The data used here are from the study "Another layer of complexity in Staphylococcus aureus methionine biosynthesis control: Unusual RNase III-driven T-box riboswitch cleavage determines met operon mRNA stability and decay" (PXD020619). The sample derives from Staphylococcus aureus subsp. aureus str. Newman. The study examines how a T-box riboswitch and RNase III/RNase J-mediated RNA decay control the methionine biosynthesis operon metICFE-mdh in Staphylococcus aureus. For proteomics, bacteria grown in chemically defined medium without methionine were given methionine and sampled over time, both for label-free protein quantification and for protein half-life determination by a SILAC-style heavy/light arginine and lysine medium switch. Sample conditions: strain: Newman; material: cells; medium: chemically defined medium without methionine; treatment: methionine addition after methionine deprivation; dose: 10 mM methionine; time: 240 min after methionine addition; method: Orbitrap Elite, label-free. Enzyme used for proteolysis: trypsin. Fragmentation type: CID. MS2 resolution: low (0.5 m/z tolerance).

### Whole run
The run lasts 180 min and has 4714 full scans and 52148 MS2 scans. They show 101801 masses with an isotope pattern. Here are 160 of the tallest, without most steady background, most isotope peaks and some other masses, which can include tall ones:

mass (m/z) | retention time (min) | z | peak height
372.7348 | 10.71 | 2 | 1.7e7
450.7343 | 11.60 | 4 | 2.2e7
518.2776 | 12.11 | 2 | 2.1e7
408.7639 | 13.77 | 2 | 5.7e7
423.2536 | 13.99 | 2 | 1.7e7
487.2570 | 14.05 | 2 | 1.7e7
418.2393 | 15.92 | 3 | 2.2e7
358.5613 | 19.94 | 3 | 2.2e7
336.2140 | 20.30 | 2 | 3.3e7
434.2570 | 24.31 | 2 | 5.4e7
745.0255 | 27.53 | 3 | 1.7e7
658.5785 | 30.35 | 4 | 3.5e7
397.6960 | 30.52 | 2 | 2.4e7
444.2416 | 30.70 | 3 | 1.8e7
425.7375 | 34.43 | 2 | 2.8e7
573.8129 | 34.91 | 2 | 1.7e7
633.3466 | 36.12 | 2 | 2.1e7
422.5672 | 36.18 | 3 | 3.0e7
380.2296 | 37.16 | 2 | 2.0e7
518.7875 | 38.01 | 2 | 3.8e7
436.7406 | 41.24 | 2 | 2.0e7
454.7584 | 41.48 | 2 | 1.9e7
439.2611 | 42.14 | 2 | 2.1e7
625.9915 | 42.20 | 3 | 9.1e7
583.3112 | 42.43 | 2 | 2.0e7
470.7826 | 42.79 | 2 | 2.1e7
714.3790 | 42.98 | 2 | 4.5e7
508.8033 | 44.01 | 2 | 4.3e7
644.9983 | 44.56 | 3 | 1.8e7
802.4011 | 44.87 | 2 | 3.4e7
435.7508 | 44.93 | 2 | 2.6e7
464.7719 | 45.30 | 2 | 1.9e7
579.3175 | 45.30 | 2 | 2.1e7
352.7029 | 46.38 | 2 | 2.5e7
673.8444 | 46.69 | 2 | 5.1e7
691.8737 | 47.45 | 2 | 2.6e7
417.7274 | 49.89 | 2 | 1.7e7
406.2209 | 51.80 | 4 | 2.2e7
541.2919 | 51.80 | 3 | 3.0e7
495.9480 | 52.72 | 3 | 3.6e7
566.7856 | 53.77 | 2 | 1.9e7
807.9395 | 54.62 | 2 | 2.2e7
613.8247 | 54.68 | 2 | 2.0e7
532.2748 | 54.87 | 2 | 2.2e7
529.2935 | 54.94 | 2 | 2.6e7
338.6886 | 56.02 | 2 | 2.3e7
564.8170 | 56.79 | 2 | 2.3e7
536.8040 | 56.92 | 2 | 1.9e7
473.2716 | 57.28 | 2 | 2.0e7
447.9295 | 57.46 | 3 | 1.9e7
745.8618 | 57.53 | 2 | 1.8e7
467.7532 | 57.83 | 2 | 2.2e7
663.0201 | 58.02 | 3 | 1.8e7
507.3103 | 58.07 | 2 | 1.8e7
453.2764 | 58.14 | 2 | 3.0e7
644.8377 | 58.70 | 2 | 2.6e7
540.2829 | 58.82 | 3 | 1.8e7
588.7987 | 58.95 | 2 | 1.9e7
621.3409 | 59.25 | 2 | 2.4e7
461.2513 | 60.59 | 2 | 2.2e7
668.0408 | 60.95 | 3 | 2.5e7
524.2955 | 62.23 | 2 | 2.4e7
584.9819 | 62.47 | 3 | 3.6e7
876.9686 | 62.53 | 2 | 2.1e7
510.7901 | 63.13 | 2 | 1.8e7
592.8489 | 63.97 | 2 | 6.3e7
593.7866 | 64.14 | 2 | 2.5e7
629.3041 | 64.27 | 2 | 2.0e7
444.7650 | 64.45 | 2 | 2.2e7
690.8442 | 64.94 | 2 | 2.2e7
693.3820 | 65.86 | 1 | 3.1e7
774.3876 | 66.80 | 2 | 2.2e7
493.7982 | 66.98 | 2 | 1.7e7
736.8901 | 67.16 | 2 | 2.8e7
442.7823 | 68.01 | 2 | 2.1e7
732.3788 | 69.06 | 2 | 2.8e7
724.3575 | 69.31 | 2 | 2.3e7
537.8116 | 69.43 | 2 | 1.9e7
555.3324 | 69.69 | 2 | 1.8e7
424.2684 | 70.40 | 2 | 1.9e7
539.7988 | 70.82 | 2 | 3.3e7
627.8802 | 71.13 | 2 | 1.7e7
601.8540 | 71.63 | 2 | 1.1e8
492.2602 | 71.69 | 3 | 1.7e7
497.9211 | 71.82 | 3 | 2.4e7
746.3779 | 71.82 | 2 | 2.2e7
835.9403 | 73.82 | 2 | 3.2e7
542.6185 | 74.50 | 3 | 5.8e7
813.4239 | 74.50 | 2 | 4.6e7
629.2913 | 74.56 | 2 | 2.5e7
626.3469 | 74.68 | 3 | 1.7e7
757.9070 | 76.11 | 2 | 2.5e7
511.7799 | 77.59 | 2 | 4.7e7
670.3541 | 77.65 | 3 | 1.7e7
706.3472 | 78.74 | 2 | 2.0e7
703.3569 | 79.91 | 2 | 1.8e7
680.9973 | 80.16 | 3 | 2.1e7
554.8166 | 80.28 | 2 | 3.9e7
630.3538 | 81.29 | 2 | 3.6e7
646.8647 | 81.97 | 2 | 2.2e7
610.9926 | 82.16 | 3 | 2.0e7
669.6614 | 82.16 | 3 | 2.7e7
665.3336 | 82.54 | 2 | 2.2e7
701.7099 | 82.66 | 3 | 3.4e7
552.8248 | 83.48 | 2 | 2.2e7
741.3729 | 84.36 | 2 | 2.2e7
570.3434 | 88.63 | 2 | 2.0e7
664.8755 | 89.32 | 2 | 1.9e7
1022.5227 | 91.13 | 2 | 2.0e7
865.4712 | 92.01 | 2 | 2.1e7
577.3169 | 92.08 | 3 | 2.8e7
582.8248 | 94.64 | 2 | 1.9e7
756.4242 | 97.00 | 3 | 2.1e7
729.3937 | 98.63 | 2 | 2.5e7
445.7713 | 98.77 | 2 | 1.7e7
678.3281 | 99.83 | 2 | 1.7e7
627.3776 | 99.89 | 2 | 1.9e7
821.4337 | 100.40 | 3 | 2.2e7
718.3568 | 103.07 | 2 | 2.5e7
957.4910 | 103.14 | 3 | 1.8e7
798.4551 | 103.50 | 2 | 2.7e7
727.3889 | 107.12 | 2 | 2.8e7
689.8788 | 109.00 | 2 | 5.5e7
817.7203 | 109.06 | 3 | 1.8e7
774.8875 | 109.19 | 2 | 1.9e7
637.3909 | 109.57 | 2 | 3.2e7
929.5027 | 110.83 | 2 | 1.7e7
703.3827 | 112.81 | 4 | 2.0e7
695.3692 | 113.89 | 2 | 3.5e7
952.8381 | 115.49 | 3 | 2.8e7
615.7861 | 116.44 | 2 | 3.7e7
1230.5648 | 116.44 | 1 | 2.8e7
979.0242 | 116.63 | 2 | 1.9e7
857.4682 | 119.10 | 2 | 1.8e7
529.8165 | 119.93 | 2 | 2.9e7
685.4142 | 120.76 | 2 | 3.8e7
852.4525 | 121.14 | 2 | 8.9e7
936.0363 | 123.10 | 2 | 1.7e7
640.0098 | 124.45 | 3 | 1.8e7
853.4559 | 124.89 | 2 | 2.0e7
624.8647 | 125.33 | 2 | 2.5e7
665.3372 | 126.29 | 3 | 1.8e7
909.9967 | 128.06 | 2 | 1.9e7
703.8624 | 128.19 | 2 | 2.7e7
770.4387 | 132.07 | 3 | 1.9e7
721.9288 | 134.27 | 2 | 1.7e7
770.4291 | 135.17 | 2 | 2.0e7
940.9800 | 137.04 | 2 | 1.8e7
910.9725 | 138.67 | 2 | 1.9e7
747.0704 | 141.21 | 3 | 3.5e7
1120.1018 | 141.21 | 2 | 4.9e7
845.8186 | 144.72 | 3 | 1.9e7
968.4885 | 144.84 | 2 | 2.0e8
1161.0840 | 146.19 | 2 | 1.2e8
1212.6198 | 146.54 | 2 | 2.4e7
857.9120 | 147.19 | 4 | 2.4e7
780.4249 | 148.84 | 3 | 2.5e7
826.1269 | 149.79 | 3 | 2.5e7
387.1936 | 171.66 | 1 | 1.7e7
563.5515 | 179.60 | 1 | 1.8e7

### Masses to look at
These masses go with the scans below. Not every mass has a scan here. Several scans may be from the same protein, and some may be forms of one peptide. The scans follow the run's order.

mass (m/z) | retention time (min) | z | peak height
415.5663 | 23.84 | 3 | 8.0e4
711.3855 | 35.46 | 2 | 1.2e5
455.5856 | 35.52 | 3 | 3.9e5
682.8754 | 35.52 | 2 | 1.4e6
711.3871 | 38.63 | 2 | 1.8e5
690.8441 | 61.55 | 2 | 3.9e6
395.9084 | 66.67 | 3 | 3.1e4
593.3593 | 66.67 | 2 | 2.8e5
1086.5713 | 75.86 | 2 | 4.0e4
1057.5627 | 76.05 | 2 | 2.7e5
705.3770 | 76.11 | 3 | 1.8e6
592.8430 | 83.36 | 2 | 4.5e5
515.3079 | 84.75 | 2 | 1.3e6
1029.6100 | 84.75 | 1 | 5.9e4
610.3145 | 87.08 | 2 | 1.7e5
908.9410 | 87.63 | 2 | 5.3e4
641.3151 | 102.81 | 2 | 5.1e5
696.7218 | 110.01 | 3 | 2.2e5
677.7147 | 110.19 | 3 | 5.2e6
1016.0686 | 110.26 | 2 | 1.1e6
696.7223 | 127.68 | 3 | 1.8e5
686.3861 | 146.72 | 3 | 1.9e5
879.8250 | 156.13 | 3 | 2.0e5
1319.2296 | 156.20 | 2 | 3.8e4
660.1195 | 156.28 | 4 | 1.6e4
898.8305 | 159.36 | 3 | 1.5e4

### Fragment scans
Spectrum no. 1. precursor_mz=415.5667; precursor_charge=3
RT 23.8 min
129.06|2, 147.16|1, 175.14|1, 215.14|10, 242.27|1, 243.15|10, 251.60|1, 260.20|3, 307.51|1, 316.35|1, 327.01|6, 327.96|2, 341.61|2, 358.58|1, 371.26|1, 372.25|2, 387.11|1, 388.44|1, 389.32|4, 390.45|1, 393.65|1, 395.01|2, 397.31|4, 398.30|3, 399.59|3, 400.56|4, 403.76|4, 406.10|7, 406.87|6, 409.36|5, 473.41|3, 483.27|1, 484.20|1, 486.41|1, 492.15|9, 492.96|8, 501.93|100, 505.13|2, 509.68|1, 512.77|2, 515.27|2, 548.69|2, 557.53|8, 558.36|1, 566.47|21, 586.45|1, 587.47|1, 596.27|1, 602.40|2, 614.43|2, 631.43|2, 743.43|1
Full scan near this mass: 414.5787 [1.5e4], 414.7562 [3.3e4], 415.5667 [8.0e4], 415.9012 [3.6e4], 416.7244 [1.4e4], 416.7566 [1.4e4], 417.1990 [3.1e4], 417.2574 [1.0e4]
Annotation: y3 = 389.32; y5 = 631.43; y8++ = 473.41; y9++ = 501.93; y10++ = 566.47; b2 = 243.15; b5 = 515.27; b6 = 614.43; a2 = 215.14; y3 13C = 390.45
Best candidate: LEGTNVELGK[Carbamidomethyl]K [likely, 70%]

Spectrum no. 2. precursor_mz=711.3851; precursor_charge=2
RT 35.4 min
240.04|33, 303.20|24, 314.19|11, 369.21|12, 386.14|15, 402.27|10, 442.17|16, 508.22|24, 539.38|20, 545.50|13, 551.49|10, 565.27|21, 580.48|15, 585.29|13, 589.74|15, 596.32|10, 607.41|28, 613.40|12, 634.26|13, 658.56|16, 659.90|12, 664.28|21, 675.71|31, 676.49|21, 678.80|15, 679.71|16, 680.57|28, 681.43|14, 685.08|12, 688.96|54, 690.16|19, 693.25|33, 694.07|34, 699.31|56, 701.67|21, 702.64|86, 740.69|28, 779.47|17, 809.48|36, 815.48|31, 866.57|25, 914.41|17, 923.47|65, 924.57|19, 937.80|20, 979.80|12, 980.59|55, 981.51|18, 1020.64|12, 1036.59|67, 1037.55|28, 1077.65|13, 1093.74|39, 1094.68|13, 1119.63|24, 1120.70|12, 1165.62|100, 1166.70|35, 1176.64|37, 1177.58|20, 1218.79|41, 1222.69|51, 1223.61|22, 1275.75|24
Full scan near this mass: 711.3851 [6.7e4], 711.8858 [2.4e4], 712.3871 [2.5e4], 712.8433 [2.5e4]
Annotation: y4 = 508.22; y5 = 607.41; y7 = 809.48; y8 = 923.47; y9 = 1036.59; y10 = 1165.62; b3 = 386.14; b5 = 613.40; b7 = 815.48; b8 = 914.41; b9 = 1077.65; b10 = 1176.64; b11 = 1275.75; b3-NH3 = 369.21; b5-NH3 = 596.32; a5 = 585.29; parent-H2O++ = 702.64; y8 13C = 924.57; y9 13C = 1037.55; y10 13C = 1166.70; b10 13C = 1177.58
Best candidate: AK[Carbamidomethyl]ELNSDVYVVK [possible, 50%]; alternatively [Carbamidomethyl]-AKELNSDVYVVK [unlikely, 15%]; alternatively AKE[Carbamidomethyl]LNSDVYVVK [unlikely, 10%]

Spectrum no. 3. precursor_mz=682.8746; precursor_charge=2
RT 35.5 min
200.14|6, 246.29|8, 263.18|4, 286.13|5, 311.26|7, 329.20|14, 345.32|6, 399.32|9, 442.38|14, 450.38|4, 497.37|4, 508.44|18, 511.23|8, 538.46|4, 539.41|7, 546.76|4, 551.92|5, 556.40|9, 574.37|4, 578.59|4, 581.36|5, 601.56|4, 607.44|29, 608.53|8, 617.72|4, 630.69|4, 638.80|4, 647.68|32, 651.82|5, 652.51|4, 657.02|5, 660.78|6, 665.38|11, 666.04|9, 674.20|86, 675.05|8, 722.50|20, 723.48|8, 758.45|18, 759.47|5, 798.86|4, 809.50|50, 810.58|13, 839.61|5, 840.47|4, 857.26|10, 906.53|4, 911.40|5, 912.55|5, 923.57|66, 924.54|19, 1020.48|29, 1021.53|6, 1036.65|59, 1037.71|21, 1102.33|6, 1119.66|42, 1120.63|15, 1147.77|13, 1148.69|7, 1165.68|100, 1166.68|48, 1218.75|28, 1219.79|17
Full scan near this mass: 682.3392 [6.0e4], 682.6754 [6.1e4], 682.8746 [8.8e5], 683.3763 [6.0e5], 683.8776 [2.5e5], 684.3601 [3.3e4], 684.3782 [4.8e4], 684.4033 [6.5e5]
Annotation: y2 = 246.29; y3 = 345.32; y4 = 508.44; y5 = 607.44; y6 = 722.50; y7 = 809.50; y8 = 923.57; y9 = 1036.65; y10 = 1165.68; y11++ = 647.68; b2 = 200.14; b3 = 329.20; b4 = 442.38; b5 = 556.40; b7 = 758.45; b9 = 1020.48; b10 = 1119.66; b11 = 1218.75; y8-NH3 = 906.53; y10-H2O = 1147.77; b3-H2O = 311.26; b5-H2O = 538.46; b5-NH3 = 539.41; b8-H2O = 839.61; parent-H2O++ = 674.20; y5 13C = 608.53; y6 13C = 723.48; b7 13C = 759.47; y7 13C = 810.58; y8 13C = 924.54; b9 13C = 1021.53; y9 13C = 1037.71; b10 13C = 1120.63; y10 13C = 1166.68; b11 13C = 1219.79
Best candidate: AKELNSDVYVVK [confident, 99%]

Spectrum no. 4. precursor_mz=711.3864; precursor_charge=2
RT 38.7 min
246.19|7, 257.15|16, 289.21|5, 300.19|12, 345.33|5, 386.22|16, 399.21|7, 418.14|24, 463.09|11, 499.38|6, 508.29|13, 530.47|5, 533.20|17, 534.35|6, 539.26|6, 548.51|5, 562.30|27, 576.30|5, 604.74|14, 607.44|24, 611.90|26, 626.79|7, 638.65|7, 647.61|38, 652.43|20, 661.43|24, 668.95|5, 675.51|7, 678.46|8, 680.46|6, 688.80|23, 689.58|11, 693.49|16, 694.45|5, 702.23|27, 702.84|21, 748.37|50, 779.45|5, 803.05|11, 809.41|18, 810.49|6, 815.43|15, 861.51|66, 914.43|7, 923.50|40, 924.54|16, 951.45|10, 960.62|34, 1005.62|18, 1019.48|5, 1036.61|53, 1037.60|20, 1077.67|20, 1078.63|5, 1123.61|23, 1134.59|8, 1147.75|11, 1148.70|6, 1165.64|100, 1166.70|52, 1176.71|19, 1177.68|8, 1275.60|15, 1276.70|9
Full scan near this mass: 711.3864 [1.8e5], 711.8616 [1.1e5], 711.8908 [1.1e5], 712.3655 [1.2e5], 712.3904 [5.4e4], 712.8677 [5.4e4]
Against scan 3, this peptide measures about 57.02 Da heavier. Recurring here: scan 3's y3, y4, y5, y7, y8, y9, y10 and y11++. Moved by the same mass: that scan's b2 to 257.15, b3 to 386.22, b4 to 499.38, b7 to 815.43, b9 to 1077.67.
Annotation: y2 = 246.19; y3 = 345.33; y4 = 508.29; y5 = 607.44; y7 = 809.41; y8 = 923.50; y9 = 1036.61; y10 = 1165.64; y11++ = 647.61; b2 = 257.15; b3 = 386.22; b4 = 499.38; b7 = 815.43; b8 = 914.43; b9 = 1077.67; b9++ = 539.26; b10 = 1176.71; b11 = 1275.60; y9-NH3 = 1019.48; parent-H2O++ = 702.23; y7 13C = 810.49; y8 13C = 924.54; y9 13C = 1037.60; b9 13C = 1078.63; y10 13C = 1166.70; b10 13C = 1177.68
Best candidate: [Carbamidomethyl]-AKELNSDVYVVK [likely, 65%]; alternatively AK[Carbamidomethyl]ELNSDVYVVK [unlikely, 10%]

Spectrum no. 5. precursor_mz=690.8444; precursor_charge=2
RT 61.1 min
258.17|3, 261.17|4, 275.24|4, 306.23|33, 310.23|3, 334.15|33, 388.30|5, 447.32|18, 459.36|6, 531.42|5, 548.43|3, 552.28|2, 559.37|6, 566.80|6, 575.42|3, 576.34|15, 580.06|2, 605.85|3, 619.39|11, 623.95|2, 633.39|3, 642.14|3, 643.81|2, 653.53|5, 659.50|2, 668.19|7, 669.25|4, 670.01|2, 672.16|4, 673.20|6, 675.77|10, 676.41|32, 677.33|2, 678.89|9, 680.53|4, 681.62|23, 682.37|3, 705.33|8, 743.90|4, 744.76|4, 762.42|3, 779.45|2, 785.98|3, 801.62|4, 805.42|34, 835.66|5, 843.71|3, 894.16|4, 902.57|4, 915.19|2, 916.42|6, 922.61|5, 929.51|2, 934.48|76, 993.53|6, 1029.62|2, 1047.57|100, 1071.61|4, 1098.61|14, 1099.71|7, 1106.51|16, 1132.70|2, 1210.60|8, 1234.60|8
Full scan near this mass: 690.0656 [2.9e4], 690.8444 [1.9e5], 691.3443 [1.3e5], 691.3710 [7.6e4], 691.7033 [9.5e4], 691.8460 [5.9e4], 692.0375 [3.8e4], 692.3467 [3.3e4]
Annotation: y2 = 275.24; y3 = 388.30; y4 = 459.36; y5 = 619.39; y5++ = 310.23; y6 = 676.41; y7 = 805.42; y8 = 934.48; y9 = 1047.57; y10 = 1210.60; y10++ = 605.85; b2 = 334.15; b3 = 447.32; b4 = 576.34; b5 = 705.33; b6 = 762.42; b8 = 993.53; b9 = 1106.51; b10 = 1234.60; y2-NH3 = 258.17; y8-H2O = 916.42; y9-H2O = 1029.62; a2 = 306.23; a4 = 548.43; parent-H2O++ = 681.62; y6 13C = 677.33
Best candidate: [Carbamidomethyl]-LYIEEGC[Carbamidomethyl]AIQK [probable, 85%]

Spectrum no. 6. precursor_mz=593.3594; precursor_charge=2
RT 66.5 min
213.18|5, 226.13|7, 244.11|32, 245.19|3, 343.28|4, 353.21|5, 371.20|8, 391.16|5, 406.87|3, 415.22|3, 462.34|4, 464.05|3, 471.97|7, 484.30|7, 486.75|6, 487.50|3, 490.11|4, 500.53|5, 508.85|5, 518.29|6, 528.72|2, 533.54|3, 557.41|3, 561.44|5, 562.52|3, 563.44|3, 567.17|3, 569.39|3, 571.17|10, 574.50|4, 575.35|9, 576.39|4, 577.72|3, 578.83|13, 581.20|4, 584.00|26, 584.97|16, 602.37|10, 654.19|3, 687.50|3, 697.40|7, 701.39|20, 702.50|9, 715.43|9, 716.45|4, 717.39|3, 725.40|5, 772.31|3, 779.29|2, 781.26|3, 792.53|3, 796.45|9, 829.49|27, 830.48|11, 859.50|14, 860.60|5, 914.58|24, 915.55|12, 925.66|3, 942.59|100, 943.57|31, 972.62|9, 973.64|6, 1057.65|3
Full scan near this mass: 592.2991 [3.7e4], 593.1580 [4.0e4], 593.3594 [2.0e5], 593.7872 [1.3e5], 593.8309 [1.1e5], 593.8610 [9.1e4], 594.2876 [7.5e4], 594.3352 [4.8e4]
Annotation: y2 = 244.11; b5 = 602.37; b6 = 715.43; b7 = 829.49; b8 = 942.59; y2-H2O = 226.13; b6-H2O = 697.40; a8 = 914.58; b6 13C = 716.45; b7 13C = 830.48; b8 13C = 943.57
Best candidate: RIAFNINIPK [probable, 90%]

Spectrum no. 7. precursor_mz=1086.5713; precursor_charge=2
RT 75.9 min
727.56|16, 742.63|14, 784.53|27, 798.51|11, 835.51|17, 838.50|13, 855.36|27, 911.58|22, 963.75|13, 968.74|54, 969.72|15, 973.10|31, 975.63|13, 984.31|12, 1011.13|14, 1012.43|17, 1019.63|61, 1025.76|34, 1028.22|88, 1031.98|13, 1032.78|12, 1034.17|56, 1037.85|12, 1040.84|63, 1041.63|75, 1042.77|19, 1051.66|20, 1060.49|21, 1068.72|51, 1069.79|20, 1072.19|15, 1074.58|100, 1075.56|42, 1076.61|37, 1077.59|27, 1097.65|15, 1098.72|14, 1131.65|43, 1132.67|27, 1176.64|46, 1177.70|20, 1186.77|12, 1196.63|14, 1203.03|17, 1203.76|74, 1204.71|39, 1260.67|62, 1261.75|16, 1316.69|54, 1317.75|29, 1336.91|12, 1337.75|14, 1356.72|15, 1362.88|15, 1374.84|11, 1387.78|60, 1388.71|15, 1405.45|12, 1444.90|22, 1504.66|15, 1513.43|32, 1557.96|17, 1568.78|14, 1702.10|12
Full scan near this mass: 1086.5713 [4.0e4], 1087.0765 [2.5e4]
Annotation: y8 = 835.51; y11 = 1074.58; y12 = 1203.76; y13 = 1316.69; y14 = 1387.78; y16 = 1557.96; b13 = 1337.75; b8-H2O = 838.50; y11 13C = 1075.56; y12 13C = 1204.71; y13 13C = 1317.75; y14 13C = 1388.71
Best candidate: ILK[Carboxymethyl]DSGLAIEPAATMAEGAQK [unlikely, 35%]

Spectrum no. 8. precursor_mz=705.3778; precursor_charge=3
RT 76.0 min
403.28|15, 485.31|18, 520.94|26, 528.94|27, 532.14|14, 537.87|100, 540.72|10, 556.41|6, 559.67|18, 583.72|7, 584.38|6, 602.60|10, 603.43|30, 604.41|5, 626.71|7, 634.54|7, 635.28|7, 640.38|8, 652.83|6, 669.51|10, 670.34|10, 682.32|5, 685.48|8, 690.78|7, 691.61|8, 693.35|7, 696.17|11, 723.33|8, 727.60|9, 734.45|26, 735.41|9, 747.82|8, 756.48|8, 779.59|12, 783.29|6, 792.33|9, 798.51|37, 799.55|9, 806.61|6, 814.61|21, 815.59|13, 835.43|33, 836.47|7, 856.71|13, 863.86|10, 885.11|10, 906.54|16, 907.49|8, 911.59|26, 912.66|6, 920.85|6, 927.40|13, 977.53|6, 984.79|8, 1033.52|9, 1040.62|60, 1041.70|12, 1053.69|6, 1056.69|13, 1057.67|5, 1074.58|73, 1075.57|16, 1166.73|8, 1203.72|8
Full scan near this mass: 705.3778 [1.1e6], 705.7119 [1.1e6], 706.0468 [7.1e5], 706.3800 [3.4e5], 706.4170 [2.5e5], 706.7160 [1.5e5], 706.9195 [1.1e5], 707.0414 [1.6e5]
Annotation: y4 = 403.28; y6 = 603.43; y7 = 734.45; y8 = 835.43; y9 = 906.54; y10 = 977.53; y11 = 1074.58; y11++ = 537.87; y12 = 1203.72; y12++ = 602.60; y16++ = 779.59; b7 = 727.60; b8 = 798.51; b9 = 911.59; b10 = 1040.62; b10++ = 520.94; b13++ = 640.38; b15++ = 756.48; b17++ = 856.71; b18++ = 885.11; b20++ = 984.79; y11-H2O++ = 528.94; y14-H2O++ = 685.48; y6 13C = 604.41; y7 13C = 735.41; b8 13C = 799.55; y8 13C = 836.47; y9 13C = 907.49; b9 13C = 912.66; b10 13C = 1041.70; y11 13C = 1075.57
Best candidate: ILKDSGLAIEPAATMAEGAQK [confident, 99%]

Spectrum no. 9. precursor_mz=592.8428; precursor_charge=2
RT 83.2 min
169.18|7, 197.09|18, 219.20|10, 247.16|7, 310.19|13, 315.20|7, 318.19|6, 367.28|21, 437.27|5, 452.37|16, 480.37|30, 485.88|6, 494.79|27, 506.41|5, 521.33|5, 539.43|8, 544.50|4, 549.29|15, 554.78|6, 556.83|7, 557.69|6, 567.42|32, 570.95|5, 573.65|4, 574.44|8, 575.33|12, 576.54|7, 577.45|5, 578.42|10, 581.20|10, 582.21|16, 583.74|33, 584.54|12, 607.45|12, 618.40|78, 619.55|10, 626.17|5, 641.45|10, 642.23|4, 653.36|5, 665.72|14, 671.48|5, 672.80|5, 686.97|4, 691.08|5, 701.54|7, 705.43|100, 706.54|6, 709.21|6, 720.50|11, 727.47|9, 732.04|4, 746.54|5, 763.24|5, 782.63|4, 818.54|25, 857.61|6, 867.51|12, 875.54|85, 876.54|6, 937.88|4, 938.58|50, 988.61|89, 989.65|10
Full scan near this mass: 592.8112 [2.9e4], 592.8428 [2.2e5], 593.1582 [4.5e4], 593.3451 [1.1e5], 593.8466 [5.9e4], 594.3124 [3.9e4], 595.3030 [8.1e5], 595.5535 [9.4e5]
Annotation: y4 = 521.33; y5 = 618.40; y6 = 705.43; y7 = 818.54; y8 = 875.54; y9 = 988.61; y9++ = 494.79; y10++ = 544.50; b2 = 197.09; b3 = 310.19; b4 = 367.28; b5 = 480.37; b6 = 567.42; y8-H2O = 857.61; a2 = 169.18; a5 = 452.37; a6 = 539.43; parent-H2O++ = 583.74; y5 13C = 619.55; y6 13C = 706.54; y8 13C = 876.54; y9 13C = 989.65
Best candidate: PVIGLSPFQAR [confident, 99%]

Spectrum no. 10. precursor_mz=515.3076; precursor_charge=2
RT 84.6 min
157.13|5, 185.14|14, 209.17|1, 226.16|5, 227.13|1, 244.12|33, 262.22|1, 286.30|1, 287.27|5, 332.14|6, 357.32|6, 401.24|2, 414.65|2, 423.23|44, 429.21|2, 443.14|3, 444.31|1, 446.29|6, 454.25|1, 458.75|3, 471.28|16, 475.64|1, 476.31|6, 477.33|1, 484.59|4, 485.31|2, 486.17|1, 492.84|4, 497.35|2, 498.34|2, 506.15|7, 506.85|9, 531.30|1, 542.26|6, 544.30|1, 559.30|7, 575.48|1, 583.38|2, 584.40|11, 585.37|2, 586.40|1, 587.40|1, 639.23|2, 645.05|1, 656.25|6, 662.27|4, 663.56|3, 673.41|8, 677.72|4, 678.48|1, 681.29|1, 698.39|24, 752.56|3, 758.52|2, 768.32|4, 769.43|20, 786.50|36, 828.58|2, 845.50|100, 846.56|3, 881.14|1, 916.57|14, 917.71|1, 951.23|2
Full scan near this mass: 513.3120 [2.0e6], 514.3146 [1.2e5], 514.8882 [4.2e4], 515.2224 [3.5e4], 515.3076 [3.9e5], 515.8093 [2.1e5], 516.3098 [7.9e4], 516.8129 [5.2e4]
Compared with scan 6, this peptide measures about 156.10 Da lighter. The peaks in common include that scan's y2. Moved by the same mass: that scan's b5 to 446.29 (b4 here), b6 to 559.30 (b5 here), b7 to 673.41 (b6 here), b8 to 786.50 (b7 here).
Annotation: y2 = 244.12; y3 = 357.32; y4 = 471.28; y5 = 584.40; y6 = 698.39; y7 = 845.50; y7++ = 423.23; y8 = 916.57; y8++ = 458.75; b2 = 185.14; b3 = 332.14; b4 = 446.29; b5 = 559.30; b6 = 673.41; b7 = 786.50; y2-H2O = 226.16; b4-NH3 = 429.21; b5-NH3 = 542.26; b7-NH3 = 769.43; a2 = 157.13; y5 13C = 585.37; y7 13C = 846.56; y8 13C = 917.71
Best candidate: IAFNINIPK [confident, 99%]

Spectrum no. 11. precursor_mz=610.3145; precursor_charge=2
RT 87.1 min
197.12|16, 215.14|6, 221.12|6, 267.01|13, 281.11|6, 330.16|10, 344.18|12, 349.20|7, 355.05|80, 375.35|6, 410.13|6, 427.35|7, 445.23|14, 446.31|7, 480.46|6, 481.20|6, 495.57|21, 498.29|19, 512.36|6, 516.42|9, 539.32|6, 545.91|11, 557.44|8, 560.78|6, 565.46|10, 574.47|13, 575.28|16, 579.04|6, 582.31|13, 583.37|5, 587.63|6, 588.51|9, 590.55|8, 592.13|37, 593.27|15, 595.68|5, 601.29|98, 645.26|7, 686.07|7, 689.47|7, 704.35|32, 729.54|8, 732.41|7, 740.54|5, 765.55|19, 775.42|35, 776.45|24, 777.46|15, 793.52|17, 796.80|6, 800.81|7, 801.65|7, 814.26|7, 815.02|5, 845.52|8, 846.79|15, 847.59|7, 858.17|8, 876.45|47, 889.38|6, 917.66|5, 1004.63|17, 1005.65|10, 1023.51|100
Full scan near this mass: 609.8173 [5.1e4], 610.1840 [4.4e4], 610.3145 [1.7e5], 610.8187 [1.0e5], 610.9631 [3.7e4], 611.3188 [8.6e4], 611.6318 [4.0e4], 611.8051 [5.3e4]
Annotation: y3 = 375.35; y5 = 575.28; y6 = 704.35; y7 = 775.42; y8 = 876.45; y9 = 1023.51; y9++ = 512.36; b2 = 197.12; b3 = 344.18; b4 = 445.23; b5 = 516.42; b6 = 645.26; b8 = 845.52; b4-H2O = 427.35; b5-H2O = 498.29; parent-H2O++ = 601.29
Best candidate: [Delta:H(2)C(2)]-VAFTAEEAVEK [likely, 70%]

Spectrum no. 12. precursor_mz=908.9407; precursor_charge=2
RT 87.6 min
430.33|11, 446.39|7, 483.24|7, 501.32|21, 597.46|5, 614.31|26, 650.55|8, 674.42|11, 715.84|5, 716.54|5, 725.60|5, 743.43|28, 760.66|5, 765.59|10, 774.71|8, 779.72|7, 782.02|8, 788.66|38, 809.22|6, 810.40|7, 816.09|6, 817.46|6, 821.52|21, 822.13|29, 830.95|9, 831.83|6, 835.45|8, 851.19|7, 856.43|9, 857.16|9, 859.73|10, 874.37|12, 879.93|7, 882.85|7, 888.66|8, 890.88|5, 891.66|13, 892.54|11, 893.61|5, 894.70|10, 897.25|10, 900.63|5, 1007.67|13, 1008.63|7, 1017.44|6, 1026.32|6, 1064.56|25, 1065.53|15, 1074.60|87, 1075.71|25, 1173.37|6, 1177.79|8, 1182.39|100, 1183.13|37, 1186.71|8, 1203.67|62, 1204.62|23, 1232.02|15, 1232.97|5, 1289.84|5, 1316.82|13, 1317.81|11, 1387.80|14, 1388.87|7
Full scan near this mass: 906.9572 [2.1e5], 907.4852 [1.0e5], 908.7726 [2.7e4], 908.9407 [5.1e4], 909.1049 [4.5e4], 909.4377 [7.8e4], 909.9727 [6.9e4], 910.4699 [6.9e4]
Annotation: y8 = 835.45; y11 = 1074.60; y12 = 1203.67; y13 = 1316.82; y14 = 1387.80; y16++ = 779.72; b4 = 430.33; b5 = 501.32; b6 = 614.31; b7 = 743.43; y8-H2O = 817.46; b5-H2O = 483.24; y11 13C = 1075.71; y12 13C = 1204.62; y13 13C = 1317.81; y14 13C = 1388.87
Best candidate: [Carbamidomethyl]-DSGLAIEPAATMAEGAQK [unlikely, 20%]; alternatively D[Carbamidomethyl]SGLAIEPAATMAEGAQK [unlikely, 10%]

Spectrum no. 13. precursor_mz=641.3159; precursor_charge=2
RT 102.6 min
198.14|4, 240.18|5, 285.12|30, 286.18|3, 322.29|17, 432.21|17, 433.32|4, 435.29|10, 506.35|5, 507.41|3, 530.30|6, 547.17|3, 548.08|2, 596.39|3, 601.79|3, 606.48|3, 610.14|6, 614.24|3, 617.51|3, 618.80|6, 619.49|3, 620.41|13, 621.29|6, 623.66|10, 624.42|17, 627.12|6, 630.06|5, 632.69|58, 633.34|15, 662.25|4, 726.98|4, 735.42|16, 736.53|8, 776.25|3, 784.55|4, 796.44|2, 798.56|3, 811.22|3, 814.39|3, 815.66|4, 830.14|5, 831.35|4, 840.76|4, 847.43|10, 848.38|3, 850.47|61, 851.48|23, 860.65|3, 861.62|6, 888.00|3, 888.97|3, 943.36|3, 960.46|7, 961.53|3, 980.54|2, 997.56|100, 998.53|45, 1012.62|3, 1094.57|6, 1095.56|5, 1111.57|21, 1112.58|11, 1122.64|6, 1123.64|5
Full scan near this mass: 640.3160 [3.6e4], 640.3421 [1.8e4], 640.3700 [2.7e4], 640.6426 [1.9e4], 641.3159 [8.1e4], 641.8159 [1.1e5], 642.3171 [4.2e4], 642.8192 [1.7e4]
Annotation: y2 = 322.29; y3 = 435.29; y4 = 506.35; y5 = 620.41; y6 = 735.42; y7 = 850.47; y8 = 997.56; y9 = 1111.57; b2 = 285.12; b3 = 432.21; b5 = 662.25; b7 = 847.43; b8 = 960.46; y8-NH3 = 980.54; y9-NH3 = 1094.57; b4-NH3 = 530.30; parent-H2O++ = 632.69; b3 13C = 433.32; y5 13C = 621.29; y6 13C = 736.53; b7 13C = 848.38; y7 13C = 851.48; b8 13C = 961.53; y8 13C = 998.53; y9-NH3 13C = 1095.56; y9 13C = 1112.58
Best candidate: [Carbamidomethyl]-INFDDNALFR [likely, 70%]

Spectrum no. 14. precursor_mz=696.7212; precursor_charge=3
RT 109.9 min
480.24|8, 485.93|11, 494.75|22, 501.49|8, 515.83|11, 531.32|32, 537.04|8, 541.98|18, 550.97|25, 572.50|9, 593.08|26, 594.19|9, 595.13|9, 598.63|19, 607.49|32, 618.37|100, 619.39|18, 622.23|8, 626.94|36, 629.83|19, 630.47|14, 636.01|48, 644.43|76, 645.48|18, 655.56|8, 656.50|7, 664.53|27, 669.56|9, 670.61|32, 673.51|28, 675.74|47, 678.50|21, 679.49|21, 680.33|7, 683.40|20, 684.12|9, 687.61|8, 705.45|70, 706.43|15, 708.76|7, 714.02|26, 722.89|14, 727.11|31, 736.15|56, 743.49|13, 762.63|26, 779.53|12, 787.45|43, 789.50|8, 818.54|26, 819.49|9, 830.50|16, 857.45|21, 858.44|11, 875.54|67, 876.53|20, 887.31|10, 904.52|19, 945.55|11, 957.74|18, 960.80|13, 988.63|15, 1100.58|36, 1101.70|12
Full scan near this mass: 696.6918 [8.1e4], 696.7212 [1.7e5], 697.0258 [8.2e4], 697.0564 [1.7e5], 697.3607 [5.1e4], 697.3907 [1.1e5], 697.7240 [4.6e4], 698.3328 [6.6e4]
Annotation: y5 = 618.37; y6 = 705.45; y7 = 818.54; y8 = 875.54; y9 = 988.63; y9++ = 494.75; y11++ = 593.08; b6 = 789.50; b7 = 904.52; b8++ = 501.49; b9 = 1100.58; b9++ = 550.97; b10++ = 607.49; b11++ = 636.01; b13++ = 736.15; b17++ = 957.74; b9-H2O++ = 541.98; b11-H2O++ = 626.94; b13-H2O++ = 727.11; y5 13C = 619.39; y6 13C = 706.43; y7 13C = 819.49; y8 13C = 876.53; b9 13C = 1101.70
Best candidate: [Carbamidomethyl]-IFKETIDPVIGLSPFQAR [unlikely, 30%]; alternatively IFK[Carbamidomethyl]ETIDPVIGLSPFQAR [unlikely, 20%]; alternatively IFKETID[Carbamidomethyl]PVIGLSPFQAR [unlikely, 10%]; alternatively IFKE[Carbamidomethyl]TIDPVIGLSPFQAR [unlikely, 10%]

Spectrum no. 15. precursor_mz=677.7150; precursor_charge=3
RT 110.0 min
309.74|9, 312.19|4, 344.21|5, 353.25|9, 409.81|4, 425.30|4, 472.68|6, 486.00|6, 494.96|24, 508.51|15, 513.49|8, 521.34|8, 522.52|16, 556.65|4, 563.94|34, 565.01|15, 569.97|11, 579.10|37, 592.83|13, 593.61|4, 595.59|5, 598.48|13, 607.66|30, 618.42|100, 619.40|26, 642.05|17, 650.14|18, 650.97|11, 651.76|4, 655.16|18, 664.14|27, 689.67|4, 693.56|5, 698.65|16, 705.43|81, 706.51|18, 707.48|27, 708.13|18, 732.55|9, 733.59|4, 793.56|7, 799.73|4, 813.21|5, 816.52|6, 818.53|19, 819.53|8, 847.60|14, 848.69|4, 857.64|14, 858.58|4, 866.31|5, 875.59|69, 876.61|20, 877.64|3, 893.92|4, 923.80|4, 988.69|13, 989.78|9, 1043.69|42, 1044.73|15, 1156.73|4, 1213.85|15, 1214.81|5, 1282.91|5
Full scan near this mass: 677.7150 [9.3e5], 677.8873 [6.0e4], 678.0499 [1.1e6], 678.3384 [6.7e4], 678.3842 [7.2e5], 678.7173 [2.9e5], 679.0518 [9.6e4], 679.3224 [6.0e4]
Relative to scan 9, the neutral mass is about 846.45 Da heavier. Recurring here: scan 9's y4, y5, y6, y7, y8, y9 and y9++. Shifted by that mass: scan 9's b2 to 1043.69 (b9 here), b3 to 1156.73 (b10 here), b4 to 1213.85 (b11 here).
Annotation: y4 = 521.34; y5 = 618.42; y5++ = 309.74; y6 = 705.43; y6++ = 353.25; y7 = 818.53; y7++ = 409.81; y8 = 875.59; y9 = 988.69; y9++ = 494.96; y11++ = 592.83; b6 = 732.55; b7 = 847.60; b9 = 1043.69; b9++ = 522.52; b10 = 1156.73; b10++ = 579.10; b11 = 1213.85; b11++ = 607.66; b12++ = 664.14; y8-H2O = 857.64; y9-H2O++ = 486.00; y15-H2O++ = 813.21; b9-H2O++ = 513.49; b10-H2O++ = 569.97; b11-H2O++ = 598.48; b12-H2O++ = 655.16; b13-H2O++ or y13-NH3++ = 698.65; y6 13C = 706.51; b6 13C = 733.59; b7 13C = 848.69; y8 13C = 876.61; y9 13C = 989.78; b9 13C = 1044.73; b11 13C = 1214.81
Best candidate: IFKETIDPVIGLSPFQAR [confident, 99%]

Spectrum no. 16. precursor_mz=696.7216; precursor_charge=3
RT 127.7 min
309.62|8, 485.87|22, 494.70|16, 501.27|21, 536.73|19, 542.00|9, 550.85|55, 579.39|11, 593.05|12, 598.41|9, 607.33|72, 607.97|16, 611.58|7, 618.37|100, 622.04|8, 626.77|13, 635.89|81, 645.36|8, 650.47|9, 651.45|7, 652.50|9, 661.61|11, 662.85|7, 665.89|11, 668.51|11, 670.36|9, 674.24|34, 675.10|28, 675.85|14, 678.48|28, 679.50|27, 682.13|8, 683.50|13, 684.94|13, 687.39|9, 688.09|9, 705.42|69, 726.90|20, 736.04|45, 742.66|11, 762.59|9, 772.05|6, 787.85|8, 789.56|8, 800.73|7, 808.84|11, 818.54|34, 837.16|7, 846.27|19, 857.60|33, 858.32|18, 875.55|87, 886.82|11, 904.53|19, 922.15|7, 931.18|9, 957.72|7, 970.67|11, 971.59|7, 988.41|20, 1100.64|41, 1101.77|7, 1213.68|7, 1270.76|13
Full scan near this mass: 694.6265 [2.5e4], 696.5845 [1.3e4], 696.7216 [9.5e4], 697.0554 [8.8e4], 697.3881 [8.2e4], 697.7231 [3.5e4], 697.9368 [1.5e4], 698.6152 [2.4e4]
Annotation: y5 = 618.37; y5++ = 309.62; y6 = 705.42; y7 = 818.54; y8 = 875.55; y9++ = 494.70; y11++ = 593.05; y12++ = 650.47; b6 = 789.56; b7 = 904.53; b8++ = 501.27; b9 = 1100.64; b9++ = 550.85; b10 = 1213.68; b10++ = 607.33; b11 = 1270.76; b11++ = 635.89; b13++ = 736.04; b15++ = 858.32; b16++ = 922.15; b17++ = 957.72; y6-H2O = 687.39; y9-H2O++ = 485.87; b9-H2O++ = 542.00; b10-H2O++ = 598.41; b12-H2O++ = 683.50; b13-H2O++ = 726.90; b9 13C = 1101.77
Best candidate: [Carbamidomethyl]-IFKETIDPVIGLSPFQAR [unlikely, 30%]; alternatively IFK[Carbamidomethyl]ETIDPVIGLSPFQAR [unlikely, 30%]; alternatively IFKE[Carbamidomethyl]TIDPVIGLSPFQAR [unlikely, 10%]

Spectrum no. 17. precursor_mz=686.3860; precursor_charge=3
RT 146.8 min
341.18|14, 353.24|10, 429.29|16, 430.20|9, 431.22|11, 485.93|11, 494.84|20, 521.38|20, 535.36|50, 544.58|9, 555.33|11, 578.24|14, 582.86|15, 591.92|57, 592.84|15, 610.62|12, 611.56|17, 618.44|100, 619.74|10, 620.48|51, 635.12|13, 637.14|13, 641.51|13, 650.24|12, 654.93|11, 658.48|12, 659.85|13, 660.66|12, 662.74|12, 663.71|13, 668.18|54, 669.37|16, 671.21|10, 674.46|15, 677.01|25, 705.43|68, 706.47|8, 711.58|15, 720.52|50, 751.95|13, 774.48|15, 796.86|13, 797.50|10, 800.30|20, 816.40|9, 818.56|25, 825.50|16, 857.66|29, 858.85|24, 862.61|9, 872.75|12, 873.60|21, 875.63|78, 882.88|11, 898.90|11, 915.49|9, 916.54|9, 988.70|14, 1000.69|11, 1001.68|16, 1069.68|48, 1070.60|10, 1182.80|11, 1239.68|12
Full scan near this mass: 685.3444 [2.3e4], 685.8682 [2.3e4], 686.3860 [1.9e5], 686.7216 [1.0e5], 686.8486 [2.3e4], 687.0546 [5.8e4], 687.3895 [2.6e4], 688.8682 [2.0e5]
Annotation: none
Best candidate: unidentified

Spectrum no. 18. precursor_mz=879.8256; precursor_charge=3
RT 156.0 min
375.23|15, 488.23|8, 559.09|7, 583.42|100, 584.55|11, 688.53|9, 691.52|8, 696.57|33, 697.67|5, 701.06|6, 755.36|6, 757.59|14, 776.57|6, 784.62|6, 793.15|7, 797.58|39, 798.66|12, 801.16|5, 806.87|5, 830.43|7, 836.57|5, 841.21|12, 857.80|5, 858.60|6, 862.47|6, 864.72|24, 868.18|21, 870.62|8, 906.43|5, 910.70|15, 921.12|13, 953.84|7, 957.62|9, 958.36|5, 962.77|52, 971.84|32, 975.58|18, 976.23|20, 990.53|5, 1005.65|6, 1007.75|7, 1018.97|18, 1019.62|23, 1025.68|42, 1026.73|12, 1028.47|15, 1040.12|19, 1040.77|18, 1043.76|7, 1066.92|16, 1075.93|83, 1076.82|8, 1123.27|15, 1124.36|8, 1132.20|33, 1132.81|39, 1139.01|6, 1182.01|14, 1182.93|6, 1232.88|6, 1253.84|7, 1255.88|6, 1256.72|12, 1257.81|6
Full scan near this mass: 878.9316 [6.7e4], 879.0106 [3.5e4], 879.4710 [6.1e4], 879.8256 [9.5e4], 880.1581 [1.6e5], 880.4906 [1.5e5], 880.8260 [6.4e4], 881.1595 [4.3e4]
Annotation: y5 = 583.42; y6 = 696.57; y7 = 797.58; y8 = 910.70; y9 = 1025.68; y11 = 1253.84; y12++ = 691.52; y14++ = 776.57; y15++ = 841.21; y18++ = 975.58; y19++ = 1040.12; y20++ = 1075.93; y21++ = 1132.20; y22++ = 1182.01; b3 = 375.23; b4 = 488.23; b8 = 858.60; b9 = 957.62; b12 = 1256.72; b14++ = 757.59; b16++ = 864.72; b17++ = 921.12; b18++ = 971.84; b19++ = 1028.47; y9-H2O = 1007.75; y20-H2O++ = 1066.92; y21-H2O++ = 1123.27; b18-H2O++ = 962.77; a8 = 830.43; y5 13C = 584.55; y6 13C = 697.67; y7 13C = 798.66; y9 13C = 1026.73; b12 13C = 1257.81
Best candidate: C[Carbamidomethyl]DVIAEGIVEAVKEVDLTLPLVVR [confident, 99%]

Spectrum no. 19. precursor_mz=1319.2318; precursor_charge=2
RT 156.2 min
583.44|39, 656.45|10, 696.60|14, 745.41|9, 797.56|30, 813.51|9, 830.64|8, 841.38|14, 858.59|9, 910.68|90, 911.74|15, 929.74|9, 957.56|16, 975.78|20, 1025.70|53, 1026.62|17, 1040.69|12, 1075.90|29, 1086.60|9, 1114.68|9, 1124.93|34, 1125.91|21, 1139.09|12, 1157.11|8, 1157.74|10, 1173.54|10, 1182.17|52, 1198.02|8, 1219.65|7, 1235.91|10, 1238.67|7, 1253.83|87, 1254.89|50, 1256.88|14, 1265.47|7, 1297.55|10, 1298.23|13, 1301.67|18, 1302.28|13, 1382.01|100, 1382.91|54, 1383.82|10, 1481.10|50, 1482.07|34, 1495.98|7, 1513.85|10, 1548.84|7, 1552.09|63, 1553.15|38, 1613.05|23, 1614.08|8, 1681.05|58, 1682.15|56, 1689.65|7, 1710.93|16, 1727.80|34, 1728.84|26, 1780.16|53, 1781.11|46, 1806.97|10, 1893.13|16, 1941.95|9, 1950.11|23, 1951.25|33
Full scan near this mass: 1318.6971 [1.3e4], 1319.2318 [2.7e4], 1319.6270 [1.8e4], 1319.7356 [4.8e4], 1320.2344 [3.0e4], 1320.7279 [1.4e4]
Same neutral mass as scan 18, at another charge and at about the same time. Shared peaks include that scan's y6, y7, y8, y9, y11, y18++, y20++ and y22++.
Annotation: y5 = 583.44; y6 = 696.60; y7 = 797.56; y8 = 910.68; y9 = 1025.70; y10 = 1124.93; y11 = 1253.83; y12 = 1382.01; y13 = 1481.10; y14 = 1552.09; y15 = 1681.05; y16 = 1780.16; y17 = 1893.13; y18 = 1950.11; y18++ = 975.78; y20++ = 1075.90; y22++ = 1182.17; b7 = 745.41; b8 = 858.59; b9 = 957.56; b10 = 1086.60; b11 = 1157.74; b12 = 1256.88; b14 = 1513.85; b15 = 1613.05; b16 = 1727.80; b18 = 1941.95; y11-H2O = 1235.91; b12-H2O = 1238.67; b14-H2O = 1495.98; b16-NH3 = 1710.93; a8 = 830.64; a9 = 929.74; y15++ or b8-NH3 = 841.38; y8 13C = 911.74; y9 13C = 1026.62; y10 13C = 1125.91; y11 13C = 1254.89; y12 13C = 1382.91; y13 13C = 1482.07; y14 13C = 1553.15; b15 13C = 1614.08; y15 13C = 1682.15; b16 13C = 1728.84; y16 13C = 1781.11; y18 13C = 1951.25
Best candidate: C[Carbamidomethyl]DVIAEGIVEAVKEVDLTLPLVVR [confident, 99%]

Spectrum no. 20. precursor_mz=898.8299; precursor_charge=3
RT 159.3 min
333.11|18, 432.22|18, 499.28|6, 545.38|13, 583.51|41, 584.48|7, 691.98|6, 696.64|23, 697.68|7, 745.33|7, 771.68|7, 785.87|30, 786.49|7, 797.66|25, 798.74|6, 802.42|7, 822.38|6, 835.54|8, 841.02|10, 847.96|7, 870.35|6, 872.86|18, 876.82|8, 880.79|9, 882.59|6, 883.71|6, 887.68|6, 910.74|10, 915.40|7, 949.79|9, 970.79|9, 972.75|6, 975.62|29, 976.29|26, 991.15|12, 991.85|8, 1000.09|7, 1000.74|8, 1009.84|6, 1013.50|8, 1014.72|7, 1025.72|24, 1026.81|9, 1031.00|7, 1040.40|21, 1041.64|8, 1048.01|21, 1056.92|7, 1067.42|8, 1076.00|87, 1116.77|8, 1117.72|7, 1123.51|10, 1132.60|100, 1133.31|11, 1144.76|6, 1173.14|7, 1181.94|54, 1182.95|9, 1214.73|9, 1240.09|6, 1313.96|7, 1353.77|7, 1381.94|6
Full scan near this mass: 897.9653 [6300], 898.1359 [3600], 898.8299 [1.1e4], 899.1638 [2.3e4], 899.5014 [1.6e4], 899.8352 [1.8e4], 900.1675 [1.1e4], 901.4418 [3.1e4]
Compared with scan 18, the neutral mass is about 57.01 Da heavier. Shared peaks include that scan's y8, y9, y15++, y18++, y19++, y20++, y21++ and y22++. Shifted by that mass, divided by the ion's charge: that scan's b3 to 432.22, b4 to 545.38, b14++ to 785.87, b17++ to 949.79, b18++ to 1000.09.
Annotation: y5 = 583.51; y6 = 696.64; y7 = 797.66; y8 = 910.74; y9 = 1025.72; y12 = 1381.94; y15++ = 841.02; y18++ = 975.62; y19++ = 1040.40; y20++ = 1076.00; y21++ = 1132.60; y22++ = 1181.94; b2 = 333.11; b3 = 432.22; b4 = 545.38; b6 = 745.33; b7 = 802.42; b11 = 1214.73; b14++ = 785.87; b15++ = 835.54; b17++ = 949.79; b18++ = 1000.09; b19++ = 1056.92; y21-H2O++ = 1123.51; b18-H2O++ = 991.15; y5 13C = 584.48; y6 13C = 697.68; y7 13C = 798.74; y9 13C = 1026.81
Best candidate: [Carbamidomethyl]-C[Carbamidomethyl]DVIAEGIVEAVKEVDLTLPLVVR [likely, 70%]; alternatively C[Carbamidomethyl]D[Carbamidomethyl]VIAEGIVEAVKEVDLTLPLVVR [unlikely, 5%]

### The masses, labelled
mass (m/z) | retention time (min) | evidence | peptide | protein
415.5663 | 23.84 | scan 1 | LEGTNVELGK[Carbamidomethyl]K (uncertain) | sucC, if the peptide is right
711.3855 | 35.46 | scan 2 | AK[Carbamidomethyl]ELNSDVYVVK (only a guess) | sucC, if the peptide is right
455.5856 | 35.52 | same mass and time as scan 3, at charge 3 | AKELNSDVYVVK | sucC
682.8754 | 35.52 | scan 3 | AKELNSDVYVVK | sucC
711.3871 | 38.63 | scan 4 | [Carbamidomethyl]-AKELNSDVYVVK (uncertain) | sucC, if the peptide is right
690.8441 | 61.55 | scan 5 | [Carbamidomethyl]-LYIEEGC[Carbamidomethyl]AIQK | sucC
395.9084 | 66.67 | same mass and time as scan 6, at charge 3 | RIAFNINIPK | sucC
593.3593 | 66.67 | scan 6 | RIAFNINIPK | sucC
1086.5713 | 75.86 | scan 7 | ILK[Carboxymethyl]DSGLAIEPAATMAEGAQK (only a guess) | sucC, if the peptide is right
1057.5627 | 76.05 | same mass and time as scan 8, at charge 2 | ILKDSGLAIEPAATMAEGAQK | sucC
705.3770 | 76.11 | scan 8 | ILKDSGLAIEPAATMAEGAQK | sucC
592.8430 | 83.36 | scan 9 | PVIGLSPFQAR | sucC
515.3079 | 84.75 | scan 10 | IAFNINIPK | sucC
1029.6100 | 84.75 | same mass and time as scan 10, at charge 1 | IAFNINIPK | sucC
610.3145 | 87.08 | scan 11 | [Delta:H(2)C(2)]-VAFTAEEAVEK (uncertain) | sucC, if the peptide is right
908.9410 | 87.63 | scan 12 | [Carbamidomethyl]-DSGLAIEPAATMAEGAQK (only a guess) | sucC, if the peptide is right
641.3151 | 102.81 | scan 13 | [Carbamidomethyl]-INFDDNALFR (uncertain) | sucC, if the peptide is right
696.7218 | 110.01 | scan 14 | [Carbamidomethyl]-IFKETIDPVIGLSPFQAR (only a guess) | sucC, if the peptide is right
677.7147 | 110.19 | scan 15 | IFKETIDPVIGLSPFQAR | sucC
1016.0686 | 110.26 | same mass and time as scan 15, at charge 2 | IFKETIDPVIGLSPFQAR | sucC
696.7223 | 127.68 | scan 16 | [Carbamidomethyl]-IFKETIDPVIGLSPFQAR (only a guess) | sucC, if the peptide is right
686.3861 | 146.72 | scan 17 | unassigned | -
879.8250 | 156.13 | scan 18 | C[Carbamidomethyl]DVIAEGIVEAVKEVDLTLPLVVR | sucC
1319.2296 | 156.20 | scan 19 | C[Carbamidomethyl]DVIAEGIVEAVKEVDLTLPLVVR | sucC
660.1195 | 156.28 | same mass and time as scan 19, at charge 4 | C[Carbamidomethyl]DVIAEGIVEAVKEVDLTLPLVVR | sucC
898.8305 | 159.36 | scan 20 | [Carbamidomethyl]-C[Carbamidomethyl]DVIAEGIVEAVKEVDLTLPLVVR (uncertain) | sucC, if the peptide is right

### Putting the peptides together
- Scans 3, 5, 6, 8, 9, 10, 15, 18 and 19: 8 peptides of Succinate--CoA ligase [ADP-forming] subunit beta (sucC, A6QGE5). These scans cover residues 35-46, 96-106, 144-171, 325-348 and 360-380 of its 388 residues. Scans 1, 2, 4, 7, 11, 12, 13, 14, 16 and 20 may belong here too.